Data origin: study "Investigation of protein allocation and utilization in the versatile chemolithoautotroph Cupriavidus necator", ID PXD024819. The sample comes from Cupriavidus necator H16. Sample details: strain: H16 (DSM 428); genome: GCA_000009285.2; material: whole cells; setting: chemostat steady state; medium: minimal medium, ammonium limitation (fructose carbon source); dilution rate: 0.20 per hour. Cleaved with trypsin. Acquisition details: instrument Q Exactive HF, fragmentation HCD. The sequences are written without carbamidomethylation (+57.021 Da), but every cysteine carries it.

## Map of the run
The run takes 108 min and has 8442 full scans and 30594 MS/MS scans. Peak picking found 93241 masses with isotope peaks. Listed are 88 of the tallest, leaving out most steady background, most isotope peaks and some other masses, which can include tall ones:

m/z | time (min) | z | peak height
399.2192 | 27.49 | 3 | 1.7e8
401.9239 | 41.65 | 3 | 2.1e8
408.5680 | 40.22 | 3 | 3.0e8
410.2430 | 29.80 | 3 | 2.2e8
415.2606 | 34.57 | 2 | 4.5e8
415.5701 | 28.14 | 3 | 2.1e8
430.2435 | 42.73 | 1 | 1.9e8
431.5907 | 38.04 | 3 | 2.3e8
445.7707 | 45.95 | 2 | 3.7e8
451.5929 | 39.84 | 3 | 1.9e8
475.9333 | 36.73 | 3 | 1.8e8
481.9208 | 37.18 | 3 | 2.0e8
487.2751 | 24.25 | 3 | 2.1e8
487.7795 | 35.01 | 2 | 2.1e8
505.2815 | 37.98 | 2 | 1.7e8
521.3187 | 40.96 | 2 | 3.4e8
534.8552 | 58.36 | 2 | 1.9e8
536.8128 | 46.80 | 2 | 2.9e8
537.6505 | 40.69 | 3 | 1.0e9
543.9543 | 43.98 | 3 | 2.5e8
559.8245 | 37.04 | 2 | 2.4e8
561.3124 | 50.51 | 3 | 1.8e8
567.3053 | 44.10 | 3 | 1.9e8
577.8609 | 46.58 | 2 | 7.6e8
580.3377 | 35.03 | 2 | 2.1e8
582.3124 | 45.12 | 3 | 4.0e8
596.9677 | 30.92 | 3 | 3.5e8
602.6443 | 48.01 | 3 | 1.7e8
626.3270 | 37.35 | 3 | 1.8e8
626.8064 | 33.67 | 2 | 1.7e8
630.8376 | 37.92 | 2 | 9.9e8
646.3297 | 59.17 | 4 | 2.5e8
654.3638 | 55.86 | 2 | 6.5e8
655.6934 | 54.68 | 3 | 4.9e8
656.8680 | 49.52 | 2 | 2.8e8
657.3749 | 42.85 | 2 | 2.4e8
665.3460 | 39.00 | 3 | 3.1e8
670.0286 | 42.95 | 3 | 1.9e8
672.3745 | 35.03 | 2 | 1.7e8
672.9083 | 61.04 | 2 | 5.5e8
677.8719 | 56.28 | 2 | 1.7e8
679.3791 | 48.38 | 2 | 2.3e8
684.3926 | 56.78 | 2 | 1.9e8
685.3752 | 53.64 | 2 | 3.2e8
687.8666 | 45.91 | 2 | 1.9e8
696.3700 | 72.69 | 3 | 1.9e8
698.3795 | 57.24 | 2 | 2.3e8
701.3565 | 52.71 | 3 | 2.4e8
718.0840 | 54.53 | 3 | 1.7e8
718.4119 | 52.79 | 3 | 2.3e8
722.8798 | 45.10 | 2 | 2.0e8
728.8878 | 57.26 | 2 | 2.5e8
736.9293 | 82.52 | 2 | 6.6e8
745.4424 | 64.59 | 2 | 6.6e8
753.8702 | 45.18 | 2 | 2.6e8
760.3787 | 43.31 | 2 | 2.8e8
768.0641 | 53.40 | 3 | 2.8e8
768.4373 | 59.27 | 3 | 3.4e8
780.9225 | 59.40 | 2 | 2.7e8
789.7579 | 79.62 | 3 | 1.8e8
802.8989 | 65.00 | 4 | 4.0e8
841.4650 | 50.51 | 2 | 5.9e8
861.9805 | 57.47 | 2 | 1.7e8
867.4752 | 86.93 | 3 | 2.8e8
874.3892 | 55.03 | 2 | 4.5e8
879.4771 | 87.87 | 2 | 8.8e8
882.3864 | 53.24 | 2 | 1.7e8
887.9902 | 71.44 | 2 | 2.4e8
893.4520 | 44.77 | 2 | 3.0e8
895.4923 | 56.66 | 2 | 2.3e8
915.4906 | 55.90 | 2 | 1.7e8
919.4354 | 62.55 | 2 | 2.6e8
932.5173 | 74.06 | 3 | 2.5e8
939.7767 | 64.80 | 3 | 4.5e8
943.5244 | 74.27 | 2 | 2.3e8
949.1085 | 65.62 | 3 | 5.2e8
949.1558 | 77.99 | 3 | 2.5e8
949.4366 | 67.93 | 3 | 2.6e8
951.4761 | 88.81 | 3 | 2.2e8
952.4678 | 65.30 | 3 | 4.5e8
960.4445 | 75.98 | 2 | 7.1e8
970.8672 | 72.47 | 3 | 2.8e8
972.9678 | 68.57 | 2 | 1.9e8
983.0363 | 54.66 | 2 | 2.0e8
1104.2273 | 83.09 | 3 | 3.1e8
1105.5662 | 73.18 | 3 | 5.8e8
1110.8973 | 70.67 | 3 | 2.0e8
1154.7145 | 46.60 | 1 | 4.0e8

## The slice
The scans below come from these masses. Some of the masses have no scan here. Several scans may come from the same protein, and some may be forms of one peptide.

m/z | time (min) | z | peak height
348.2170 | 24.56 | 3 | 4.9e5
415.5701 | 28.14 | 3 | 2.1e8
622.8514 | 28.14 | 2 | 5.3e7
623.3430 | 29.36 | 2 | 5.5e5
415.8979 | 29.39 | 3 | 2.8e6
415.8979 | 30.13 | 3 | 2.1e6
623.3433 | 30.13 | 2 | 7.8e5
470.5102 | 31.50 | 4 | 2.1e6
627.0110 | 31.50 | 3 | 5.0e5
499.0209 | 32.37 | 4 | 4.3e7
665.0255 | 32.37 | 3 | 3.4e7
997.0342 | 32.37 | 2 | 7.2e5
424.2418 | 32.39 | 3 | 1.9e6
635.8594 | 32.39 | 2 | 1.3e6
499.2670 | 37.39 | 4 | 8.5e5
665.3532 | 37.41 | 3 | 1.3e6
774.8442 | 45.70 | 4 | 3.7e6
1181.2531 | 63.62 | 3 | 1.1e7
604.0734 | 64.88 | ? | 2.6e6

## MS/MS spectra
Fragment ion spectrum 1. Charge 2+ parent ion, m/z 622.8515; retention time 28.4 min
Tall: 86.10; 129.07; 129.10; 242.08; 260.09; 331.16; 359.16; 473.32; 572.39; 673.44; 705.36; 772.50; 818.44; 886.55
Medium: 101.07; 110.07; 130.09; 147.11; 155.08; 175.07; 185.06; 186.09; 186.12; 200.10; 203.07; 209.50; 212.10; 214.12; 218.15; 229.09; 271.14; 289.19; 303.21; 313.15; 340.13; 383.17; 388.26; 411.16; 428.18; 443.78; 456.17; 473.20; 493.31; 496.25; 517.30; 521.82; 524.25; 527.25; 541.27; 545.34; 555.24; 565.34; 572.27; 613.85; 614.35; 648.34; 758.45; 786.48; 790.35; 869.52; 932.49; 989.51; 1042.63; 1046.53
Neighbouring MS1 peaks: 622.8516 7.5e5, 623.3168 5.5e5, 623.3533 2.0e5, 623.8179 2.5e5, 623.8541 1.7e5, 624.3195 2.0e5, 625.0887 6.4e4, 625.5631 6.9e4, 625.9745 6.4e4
Fragment annotation:
86.10,imm L/I
129.10,y1-18
130.09,y1-17
147.11,y1
175.07,a2
185.06,b2-18
186.12,VN-28 internal
203.07,b2
214.12,VN internal
242.08,b3-18
260.09,b3
271.14,GVN internal
303.21,y2
331.16,a4
359.16,b4
443.78,y8^2+
456.17,b5-17
473.20,b5
473.32,y4
493.31,y9^2+
521.82,y10^2+
555.24,b6-17
565.34,y11^2+
572.27,b6
572.39,y5
613.85,prec-18^2+
614.35,prec-18^2+ 13C
673.44,y6
772.50,y7
869.52,y8-17
886.55,y8
1042.63,y10
Call: DSGVNVTVGLRK
Certainty: very high
Next best: -
Source protein: Ketol-acid reductoisomerase (NADP(+)) (ilvC, Q0KCU2)

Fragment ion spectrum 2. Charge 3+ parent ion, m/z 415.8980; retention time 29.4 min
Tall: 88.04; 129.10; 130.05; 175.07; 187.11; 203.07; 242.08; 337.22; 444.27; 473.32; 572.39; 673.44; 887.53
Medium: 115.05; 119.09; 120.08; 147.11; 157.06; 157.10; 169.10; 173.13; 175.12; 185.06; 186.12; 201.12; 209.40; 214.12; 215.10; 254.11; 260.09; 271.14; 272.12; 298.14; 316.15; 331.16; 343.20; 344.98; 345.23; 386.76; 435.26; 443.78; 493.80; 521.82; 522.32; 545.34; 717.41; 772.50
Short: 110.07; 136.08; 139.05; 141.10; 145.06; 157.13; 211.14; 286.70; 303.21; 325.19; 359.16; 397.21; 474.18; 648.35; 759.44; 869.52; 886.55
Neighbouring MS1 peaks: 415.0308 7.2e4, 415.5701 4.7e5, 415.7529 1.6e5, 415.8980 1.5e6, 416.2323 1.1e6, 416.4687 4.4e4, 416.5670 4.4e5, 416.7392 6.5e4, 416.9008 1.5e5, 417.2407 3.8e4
Against scan 1, the neutral mass is about 0.98 Da heavier. Shared peaks include scan 1's b3, b4, y1, y2, y4, y5, y6 and y7. Shifted by that mass, divided by the ion's charge: that scan's b5 to 474.18, y8 to 887.53, y8^2+ to 444.27, y9^2+ to 493.80, y10^2+ to 522.32.
Fragment annotation:
88.04,a1
129.10,y1-18
145.06,SG internal
147.11,y1
157.10,GV internal
173.13,VT-28 internal
175.07,a2
185.06,b2-18
187.11,VN[Deamidated]-28 internal
201.12,VT internal
203.07,b2
215.10,VN[Deamidated] internal
242.08,b3-18
260.09,b3
272.12,GVN[Deamidated] internal
286.70,y5^2+
298.14,N[Deamidated]VT-18 internal
303.21,y2
316.15,N[Deamidated]VT internal
331.16,a4
337.22,y6^2+
359.16,b4
386.76,y7^2+
435.26,y8-18^2+
444.27,y8^2+
473.32,y4
474.18,b5
493.80,y9^2+
522.32,y10^2+
572.39,y5
673.44,y6
772.50,y7
869.52,y8-18
887.53,y8
Call: DSGVN[Deamidated]VTVGLRK
Certainty: very high
Next best: -
Source protein: Ketol-acid reductoisomerase (NADP(+)) (ilvC, Q0KCU2)

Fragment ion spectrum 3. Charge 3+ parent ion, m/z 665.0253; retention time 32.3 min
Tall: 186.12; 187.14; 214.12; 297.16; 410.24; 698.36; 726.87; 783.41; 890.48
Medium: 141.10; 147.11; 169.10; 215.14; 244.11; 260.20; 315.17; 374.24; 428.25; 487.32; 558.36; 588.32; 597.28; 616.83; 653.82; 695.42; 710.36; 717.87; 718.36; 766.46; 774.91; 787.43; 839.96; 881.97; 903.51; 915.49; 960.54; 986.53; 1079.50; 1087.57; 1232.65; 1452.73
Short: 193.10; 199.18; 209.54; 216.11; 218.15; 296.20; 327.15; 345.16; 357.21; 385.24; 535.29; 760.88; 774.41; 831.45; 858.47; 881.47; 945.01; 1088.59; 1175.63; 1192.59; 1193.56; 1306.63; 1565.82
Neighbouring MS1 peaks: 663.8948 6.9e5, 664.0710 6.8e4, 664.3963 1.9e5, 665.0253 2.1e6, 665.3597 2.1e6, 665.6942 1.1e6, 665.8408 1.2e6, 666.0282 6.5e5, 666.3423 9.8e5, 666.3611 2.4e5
Fragment annotation:
147.11,y1
186.12,a2
187.14,TI-28 internal
214.12,b2
215.14,TI internal
260.20,y2
297.16,b3-18
315.17,b3
357.21,y3-17
374.24,y3
385.24,TIIG internal
410.24,b4-18
428.25,b4
487.32,y4
558.36,y5
588.32,y11^2+
616.83,y12^2+
695.42,y6
698.36,y13^2+
717.87,y14-18^2+
718.36,b14^2+
726.87,y14^2+
766.46,y7
774.41,y15-18^2+
774.91,y15-17^2+
783.41,y15^2+
839.96,y16^2+
881.47,y17-18^2+
881.97,y17-17^2+
890.48,y17^2+
903.51,y8
960.54,y9
1088.59,y10
1175.63,y11
1232.65,y12
1452.73,y14
1565.82,y15
Call: NVTIIGYGSQGHAHALNLK
Certainty: very high
Next best: -
Source protein: Ketol-acid reductoisomerase (NADP(+)) (ilvC, Q0KCU2)
Looks chimeric with: GWTAGADANVAVAK/2 at m/z 665.84, with y2 218.15, b2 244.11, b3 345.16, y8 787.43, y9 858.47, y10 915.49, y11 986.53, y12 1087.57

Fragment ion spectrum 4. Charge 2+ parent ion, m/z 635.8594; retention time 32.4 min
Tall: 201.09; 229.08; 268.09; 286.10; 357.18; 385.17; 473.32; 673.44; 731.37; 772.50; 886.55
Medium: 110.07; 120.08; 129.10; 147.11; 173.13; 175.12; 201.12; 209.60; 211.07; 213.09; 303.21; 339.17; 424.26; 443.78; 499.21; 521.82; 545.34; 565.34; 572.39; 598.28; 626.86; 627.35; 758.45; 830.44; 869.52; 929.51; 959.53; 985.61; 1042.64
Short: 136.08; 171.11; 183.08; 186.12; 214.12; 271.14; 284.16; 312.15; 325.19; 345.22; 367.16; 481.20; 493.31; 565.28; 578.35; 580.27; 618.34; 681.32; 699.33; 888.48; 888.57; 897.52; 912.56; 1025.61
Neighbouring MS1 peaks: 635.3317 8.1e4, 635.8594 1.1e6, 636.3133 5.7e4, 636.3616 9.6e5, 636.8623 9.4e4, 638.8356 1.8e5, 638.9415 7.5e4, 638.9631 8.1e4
Compared with scan 1, the neutral mass is about 26.02 Da heavier. Recurring here: that scan's y6, y7, y8, y8^2+, y9^2+, y10, y10^2+ and y11^2+. Shifted by that mass: that scan's b2 to 229.08, b3 to 286.10, b4 to 385.17, b5 to 499.21, b6 to 598.28.
Fragment annotation:
129.10,y1-18
147.11,y1
171.11,GL internal
173.13,VT-28 internal
186.12,VN-28 internal
201.09,a2
201.12,VT internal
211.07,b2-18
214.12,VN internal
229.08,b2
268.09,b3-18
271.14,GVN internal
286.10,b3
303.21,y2
357.18,a4
367.16,b4-18
385.17,b4
443.78,y8^2+
473.32,y4
481.20,b5-18
493.31,y9^2+
499.21,b5
521.82,y10^2+
565.34,y11^2+
572.39,y5
580.27,b6-18
598.28,b6
626.86,prec-18^2+
627.35,prec-17^2+
673.44,y6
681.32,b7-18
699.33,b7
772.50,y7
869.52,y8-17
886.55,y8
985.61,y9
1025.61,y10-17
1042.64,y10
Call: [Delta:H(2)C(2)]-DSGVNVTVGLRK
Certainty: high
Next best: -
Source protein: Ketol-acid reductoisomerase (NADP(+)) (ilvC, Q0KCU2)

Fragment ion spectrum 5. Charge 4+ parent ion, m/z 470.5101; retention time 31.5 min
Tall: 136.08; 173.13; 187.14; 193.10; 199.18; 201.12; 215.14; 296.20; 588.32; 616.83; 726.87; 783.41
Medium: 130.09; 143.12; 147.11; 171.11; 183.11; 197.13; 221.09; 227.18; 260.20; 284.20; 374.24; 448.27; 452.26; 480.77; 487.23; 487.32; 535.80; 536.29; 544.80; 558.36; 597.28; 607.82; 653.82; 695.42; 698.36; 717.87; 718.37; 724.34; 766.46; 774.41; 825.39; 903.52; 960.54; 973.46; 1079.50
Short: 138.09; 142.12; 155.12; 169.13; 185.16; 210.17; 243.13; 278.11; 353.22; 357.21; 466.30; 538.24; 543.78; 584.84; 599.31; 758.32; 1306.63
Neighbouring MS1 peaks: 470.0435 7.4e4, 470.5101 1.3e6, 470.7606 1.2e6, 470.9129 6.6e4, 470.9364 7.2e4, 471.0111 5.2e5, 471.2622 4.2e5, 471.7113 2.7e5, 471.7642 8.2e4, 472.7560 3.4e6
Compared with scan 3, this peptide measures about 114.04 Da lighter. Shared peaks include scan 3's y7, y8, y9, y11^2+, y12^2+, y13^2+, y14^2+ and y15^2+. Shifted by that mass: scan 3's b3 to 201.12 (b2 here).
Fragment annotation:
130.09,y1-17
136.08,imm Y
143.12,IG-28 internal
147.11,y1
171.11,IG internal
173.13,a2
183.11,b2-18
187.14,TI-28 internal
193.10,GY-28 internal
197.13,TI-18 internal
199.18,II-28 internal
201.12,b2
215.14,TI internal
221.09,GY internal
227.18,II internal
260.20,y2
278.11,GYG internal
284.20,IIG internal
296.20,b3-18
357.21,y3-17
374.24,y3
452.26,y8^2+
466.30,b5-18
480.77,y9^2+
487.32,y4
536.29,y10-17^2+
544.80,y10^2+
558.36,y5
588.32,y11^2+
607.82,y12-18^2+
616.83,y12^2+
695.42,y6
698.36,y13^2+
717.87,y14-18^2+
718.37,y14-18^2+ 13C
726.87,y14^2+
766.46,y7
774.41,y15-18^2+
783.41,y15^2+
903.52,y8
960.54,y9
Call: VTIIGYGSQGHAHALNLK
Certainty: very high
Next best: -
Source protein: Ketol-acid reductoisomerase (NADP(+)) (ilvC, Q0KCU2)

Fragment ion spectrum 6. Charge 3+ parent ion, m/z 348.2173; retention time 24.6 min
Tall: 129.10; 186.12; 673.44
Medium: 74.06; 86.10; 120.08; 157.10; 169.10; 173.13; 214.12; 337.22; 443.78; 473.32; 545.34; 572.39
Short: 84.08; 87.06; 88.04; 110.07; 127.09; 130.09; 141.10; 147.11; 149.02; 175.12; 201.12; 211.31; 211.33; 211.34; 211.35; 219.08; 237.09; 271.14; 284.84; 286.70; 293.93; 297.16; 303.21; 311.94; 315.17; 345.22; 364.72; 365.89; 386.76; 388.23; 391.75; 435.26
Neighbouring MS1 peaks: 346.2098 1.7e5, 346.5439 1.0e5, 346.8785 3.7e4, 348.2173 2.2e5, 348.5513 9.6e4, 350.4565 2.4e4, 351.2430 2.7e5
Relative to scan 1, this peptide measures about 202.06 Da lighter. Recurring here: that scan's y1, y2, y4, y5, y6 and y8^2+. Moved by the same mass: that scan's b4 to 157.10 (b2 here), b5 to 271.14 (b3 here).
Fragment annotation:
74.06,y1^2+
84.08,imm K-17
86.10,imm L/I
87.06,imm N
129.10,a2
130.09,y1-17
147.11,y1
157.10,b2
173.13,VT-28 internal
186.12,VN-28 internal
201.12,VT internal
214.12,VN internal
271.14,b3
286.70,y5^2+
297.16,NVT-18 internal
303.21,y2
315.17,NVT internal
337.22,y6^2+
386.76,y7^2+
435.26,y8-17^2+
443.78,y8^2+
473.32,y4
572.39,y5
673.44,y6
Call: GVNVTVGLRK
Certainty: very high
Next best: -
Source protein: Ketol-acid reductoisomerase (NADP(+)) (ilvC, Q0KCU2)

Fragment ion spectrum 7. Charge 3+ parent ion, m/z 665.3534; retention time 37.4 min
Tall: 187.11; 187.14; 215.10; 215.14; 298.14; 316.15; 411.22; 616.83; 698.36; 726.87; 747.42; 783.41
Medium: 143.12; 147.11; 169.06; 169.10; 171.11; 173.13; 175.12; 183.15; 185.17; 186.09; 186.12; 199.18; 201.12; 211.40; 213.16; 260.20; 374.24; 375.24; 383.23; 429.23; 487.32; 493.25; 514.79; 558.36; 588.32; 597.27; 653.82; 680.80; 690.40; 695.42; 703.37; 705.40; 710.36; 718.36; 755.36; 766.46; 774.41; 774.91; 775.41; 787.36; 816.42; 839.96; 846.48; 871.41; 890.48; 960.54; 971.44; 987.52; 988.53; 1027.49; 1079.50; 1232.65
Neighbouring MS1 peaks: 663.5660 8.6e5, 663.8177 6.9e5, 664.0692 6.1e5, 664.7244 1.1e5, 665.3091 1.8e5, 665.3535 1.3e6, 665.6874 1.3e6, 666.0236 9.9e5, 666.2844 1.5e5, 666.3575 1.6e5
Relative to scan 3, the neutral mass is about 0.98 Da heavier. Shared peaks include that scan's y11^2+, y12, y12^2+, y13^2+, y14^2+, y15^2+, y16^2+ and y17^2+. Moved by the same mass: that scan's b2 to 215.10, b3 to 316.15, b4 to 429.23.
Fragment annotation:
143.12,IG-28 internal
147.11,y1
171.11,IG internal
173.13,VT-28 internal
186.09,QG internal
187.11,a2
187.14,TI-28 internal
201.12,VT internal
215.10,b2
215.14,TI internal
260.20,y2
298.14,b3-18
316.15,b3
374.24,y3
411.22,b4-18
429.23,b4
487.32,y4
558.36,y5
588.32,y11^2+
616.83,y12^2+
695.42,y6
698.36,y13^2+
718.36,y14-17^2+
726.87,y14^2+
766.46,y7
774.41,y15-18^2+
774.91,y15-17^2+
775.41,y15-17^2+ 13C
783.41,y15^2+
839.96,y16^2+
890.48,y17^2+
960.54,y9
1232.65,y12
Call: N[Deamidated]VTIIGYGSQGHAHALNLK
Certainty: very high
Next best: -
Source protein: Ketol-acid reductoisomerase (NADP(+)) (ilvC, Q0KCU2)

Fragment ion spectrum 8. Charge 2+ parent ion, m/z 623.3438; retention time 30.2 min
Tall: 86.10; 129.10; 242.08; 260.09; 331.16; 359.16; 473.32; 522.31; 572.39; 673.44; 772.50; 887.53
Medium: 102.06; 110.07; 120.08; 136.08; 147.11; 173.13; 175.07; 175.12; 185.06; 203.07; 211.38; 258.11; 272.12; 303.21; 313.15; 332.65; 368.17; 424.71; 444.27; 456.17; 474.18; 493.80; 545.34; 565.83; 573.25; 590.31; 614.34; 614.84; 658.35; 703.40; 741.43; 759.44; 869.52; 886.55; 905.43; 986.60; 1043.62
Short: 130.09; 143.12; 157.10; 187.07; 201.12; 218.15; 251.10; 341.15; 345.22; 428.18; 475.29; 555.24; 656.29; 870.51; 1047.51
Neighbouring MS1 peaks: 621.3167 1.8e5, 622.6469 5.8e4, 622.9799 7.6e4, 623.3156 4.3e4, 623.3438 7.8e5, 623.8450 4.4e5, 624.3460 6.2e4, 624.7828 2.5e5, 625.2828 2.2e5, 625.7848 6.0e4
Same neutral mass as scan 2, at another charge. Shared peaks include scan 2's y4, y5, y6, y7, y8, y8^2+, y9^2+ and y10^2+.
Fragment annotation:
86.10,imm L/I
129.10,y1-18
130.09,y1-17
147.11,y1
157.10,GV internal
173.13,VT-28 internal
175.07,a2
185.06,b2-18
201.12,VT internal
203.07,b2
242.08,b3-18
260.09,b3
272.12,GVN[Deamidated] internal
303.21,y2
331.16,a4
341.15,b4-18
359.16,b4
444.27,y8^2+
456.17,b5-18
473.32,y4
474.18,b5
493.80,y9^2+
522.31,y10^2+
555.24,b6-18
565.83,y11^2+
572.39,y5
573.25,b6
614.34,prec-18^2+
614.84,prec-17^2+
656.29,b7-18
673.44,y6
772.50,y7
869.52,y8-18
887.53,y8
986.60,y9
1043.62,y10
Call: DSGVN[Deamidated]VTVGLRK
Certainty: very high
Next best: -
Source protein: Ketol-acid reductoisomerase (NADP(+)) (ilvC, Q0KCU2)

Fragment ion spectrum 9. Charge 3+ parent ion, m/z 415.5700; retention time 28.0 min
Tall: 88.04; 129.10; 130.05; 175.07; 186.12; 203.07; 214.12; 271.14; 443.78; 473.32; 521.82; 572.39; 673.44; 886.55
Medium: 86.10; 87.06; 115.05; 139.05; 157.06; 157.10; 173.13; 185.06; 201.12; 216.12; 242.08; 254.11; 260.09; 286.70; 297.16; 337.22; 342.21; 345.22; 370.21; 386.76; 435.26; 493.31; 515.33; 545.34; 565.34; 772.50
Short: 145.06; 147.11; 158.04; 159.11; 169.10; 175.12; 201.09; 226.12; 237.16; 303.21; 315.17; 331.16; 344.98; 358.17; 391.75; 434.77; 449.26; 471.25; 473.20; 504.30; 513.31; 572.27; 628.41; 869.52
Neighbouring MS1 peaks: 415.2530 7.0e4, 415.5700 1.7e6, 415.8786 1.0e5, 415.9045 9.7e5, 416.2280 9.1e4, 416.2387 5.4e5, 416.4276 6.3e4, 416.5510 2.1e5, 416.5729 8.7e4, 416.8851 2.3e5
Same neutral mass as scan 1, at another charge and at about the same time. The peaks in common include scan 1's y5, y6, y7, y8, y8^2+, y9^2+, y10^2+ and y11^2+.
Fragment annotation:
86.10,imm L/I
87.06,imm N
88.04,a1
129.10,y1-18
145.06,SG internal
147.11,y1
157.10,GV internal
173.13,VT-28 internal
175.07,a2
185.06,b2-18
186.12,VN-28 internal
201.12,VT internal
203.07,b2
214.12,VN internal
237.16,y4^2+
242.08,b3-18
260.09,b3
271.14,GVN internal
286.70,y5^2+
297.16,NVT-18 internal
303.21,y2
315.17,NVT internal
337.22,y6^2+
358.17,SGVN internal
370.21,GVNV internal
386.76,y7^2+
434.77,y8-18^2+
435.26,y8-17^2+
443.78,y8^2+
473.20,b5
473.32,y4
493.31,y9^2+
513.31,y10-17^2+
521.82,y10^2+
565.34,y11^2+
572.27,b6
572.39,y5
673.44,y6
772.50,y7
869.52,y8-17
886.55,y8
Call: DSGVNVTVGLRK
Certainty: very high
Next best: -
Source protein: Ketol-acid reductoisomerase (NADP(+)) (ilvC, Q0KCU2)

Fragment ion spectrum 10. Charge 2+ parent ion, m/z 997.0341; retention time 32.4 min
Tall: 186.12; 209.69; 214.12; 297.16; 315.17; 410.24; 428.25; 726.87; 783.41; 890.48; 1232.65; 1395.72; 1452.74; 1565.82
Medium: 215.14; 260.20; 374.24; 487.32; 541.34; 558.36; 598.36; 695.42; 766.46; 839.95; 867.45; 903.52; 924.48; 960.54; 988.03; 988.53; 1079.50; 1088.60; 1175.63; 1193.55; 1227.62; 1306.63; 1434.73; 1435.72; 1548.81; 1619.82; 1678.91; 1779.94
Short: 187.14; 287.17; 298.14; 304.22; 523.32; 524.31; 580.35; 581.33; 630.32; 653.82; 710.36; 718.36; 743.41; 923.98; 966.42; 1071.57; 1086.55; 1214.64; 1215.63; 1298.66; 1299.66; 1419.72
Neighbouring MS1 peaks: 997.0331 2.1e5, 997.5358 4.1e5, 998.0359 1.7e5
The same neutral mass as scan 3, in a different charge state and at about the same time. The peaks in common include that scan's y11, y12, y14, y14^2+, y15, y15^2+, y16^2+ and y17^2+.
Fragment annotation:
186.12,a2
187.14,TI-28 internal
214.12,b2
215.14,TI internal
260.20,y2
287.17,a3
297.16,b3-18
298.14,b3-17
315.17,b3
374.24,y3
410.24,b4-18
428.25,b4
487.32,y4
523.32,b5-18
524.31,b5-17
541.34,b5
558.36,y5
580.35,b6-18
581.33,b6-17
598.36,b6
695.42,y6
718.36,b14^2+
726.87,y14^2+
743.41,b7-18
766.46,y7
783.41,y15^2+
839.95,y16^2+
867.45,b17^2+
890.48,y17^2+
903.52,y8
923.98,b18^2+
924.48,b18^2+ 13C
960.54,y9
988.03,prec-18^2+
988.53,prec-17^2+
1071.57,y10-17
1088.60,y10
1175.63,y11
1214.64,y12-18
1215.63,y12-17
1227.62,b12
1232.65,y12
1298.66,b13
1299.66,b13 13C
1395.72,y13
1434.73,y14-18
1435.72,b14
1452.74,y14
1565.82,y15
1619.82,b16
1678.91,y16
1779.94,y17
Call: NVTIIGYGSQGHAHALNLK
Certainty: very high
Next best: -
Source protein: Ketol-acid reductoisomerase (NADP(+)) (ilvC, Q0KCU2)

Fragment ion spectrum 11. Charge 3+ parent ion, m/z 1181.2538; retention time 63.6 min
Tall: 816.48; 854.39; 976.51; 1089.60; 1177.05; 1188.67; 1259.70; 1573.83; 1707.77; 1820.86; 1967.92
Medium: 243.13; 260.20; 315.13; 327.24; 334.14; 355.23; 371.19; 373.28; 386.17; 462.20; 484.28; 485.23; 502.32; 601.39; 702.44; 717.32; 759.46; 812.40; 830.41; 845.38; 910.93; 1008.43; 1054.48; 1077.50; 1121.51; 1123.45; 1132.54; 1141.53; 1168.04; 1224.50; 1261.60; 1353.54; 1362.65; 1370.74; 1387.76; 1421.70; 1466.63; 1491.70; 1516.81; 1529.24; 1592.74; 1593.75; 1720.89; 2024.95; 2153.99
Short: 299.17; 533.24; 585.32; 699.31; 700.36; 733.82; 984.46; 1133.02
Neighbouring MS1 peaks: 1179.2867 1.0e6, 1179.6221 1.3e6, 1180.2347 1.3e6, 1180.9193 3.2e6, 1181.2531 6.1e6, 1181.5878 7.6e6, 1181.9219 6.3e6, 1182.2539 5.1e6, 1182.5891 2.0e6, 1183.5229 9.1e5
Fragment annotation:
243.13,IE internal
260.20,y2
299.17,QAV internal
315.13,GEQ internal
334.14,FGE internal
373.28,y3
386.17,GEQA internal
462.20,FGEQ internal
502.32,y4
601.39,y5
702.44,y6
759.46,y7
816.48,y8
830.41,b8-18
976.51,y9
1089.60,y10
1133.02,b20-18^2+
1188.67,y11
1259.70,y12
1370.74,y13-17
1387.76,y13
1516.81,y14
1573.83,y15
1593.75,b14
1720.89,y16
Call: SGVIETNFREETETDLFGEQAVLCGGTVELIK
Certainty: very high
Next best: -
Source protein: a variant or close relative of Ketol-acid reductoisomerase (NADP(+)) (ilvC, Q0KCU2)

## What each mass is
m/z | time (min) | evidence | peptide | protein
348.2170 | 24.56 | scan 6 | GVNVTVGLRK | ilvC
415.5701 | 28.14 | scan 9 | DSGVNVTVGLRK | ilvC
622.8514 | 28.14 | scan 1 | DSGVNVTVGLRK | ilvC
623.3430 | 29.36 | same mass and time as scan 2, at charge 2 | DSGVN[Deamidated]VTVGLRK | ilvC
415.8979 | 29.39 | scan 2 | DSGVN[Deamidated]VTVGLRK | ilvC
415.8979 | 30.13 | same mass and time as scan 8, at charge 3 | DSGVN[Deamidated]VTVGLRK | ilvC
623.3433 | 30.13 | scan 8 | DSGVN[Deamidated]VTVGLRK | ilvC
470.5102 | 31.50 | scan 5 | VTIIGYGSQGHAHALNLK | ilvC
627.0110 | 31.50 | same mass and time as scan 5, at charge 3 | VTIIGYGSQGHAHALNLK | ilvC
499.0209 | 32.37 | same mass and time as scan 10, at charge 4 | NVTIIGYGSQGHAHALNLK | ilvC
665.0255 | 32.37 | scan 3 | NVTIIGYGSQGHAHALNLK | ilvC
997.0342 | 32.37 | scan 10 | NVTIIGYGSQGHAHALNLK | ilvC
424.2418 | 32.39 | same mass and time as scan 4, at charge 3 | [Delta:H(2)C(2)]-DSGVNVTVGLRK | ilvC
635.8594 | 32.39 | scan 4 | [Delta:H(2)C(2)]-DSGVNVTVGLRK | ilvC
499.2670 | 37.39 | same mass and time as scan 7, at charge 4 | N[Deamidated]VTIIGYGSQGHAHALNLK | ilvC
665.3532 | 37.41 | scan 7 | N[Deamidated]VTIIGYGSQGHAHALNLK | ilvC
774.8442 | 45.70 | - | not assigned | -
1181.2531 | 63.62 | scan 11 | SGVIETNFREETETDLFGEQAVLCGGTVELIK | a variant or close relative of ilvC
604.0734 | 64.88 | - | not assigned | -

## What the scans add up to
- Scans 1, 2, 3, 4, 5, 6, 7, 8, 9, 10 and 11: 5 peptides of Ketol-acid reductoisomerase (NADP(+)) (ilvC, Q0KCU2) or of its close relatives.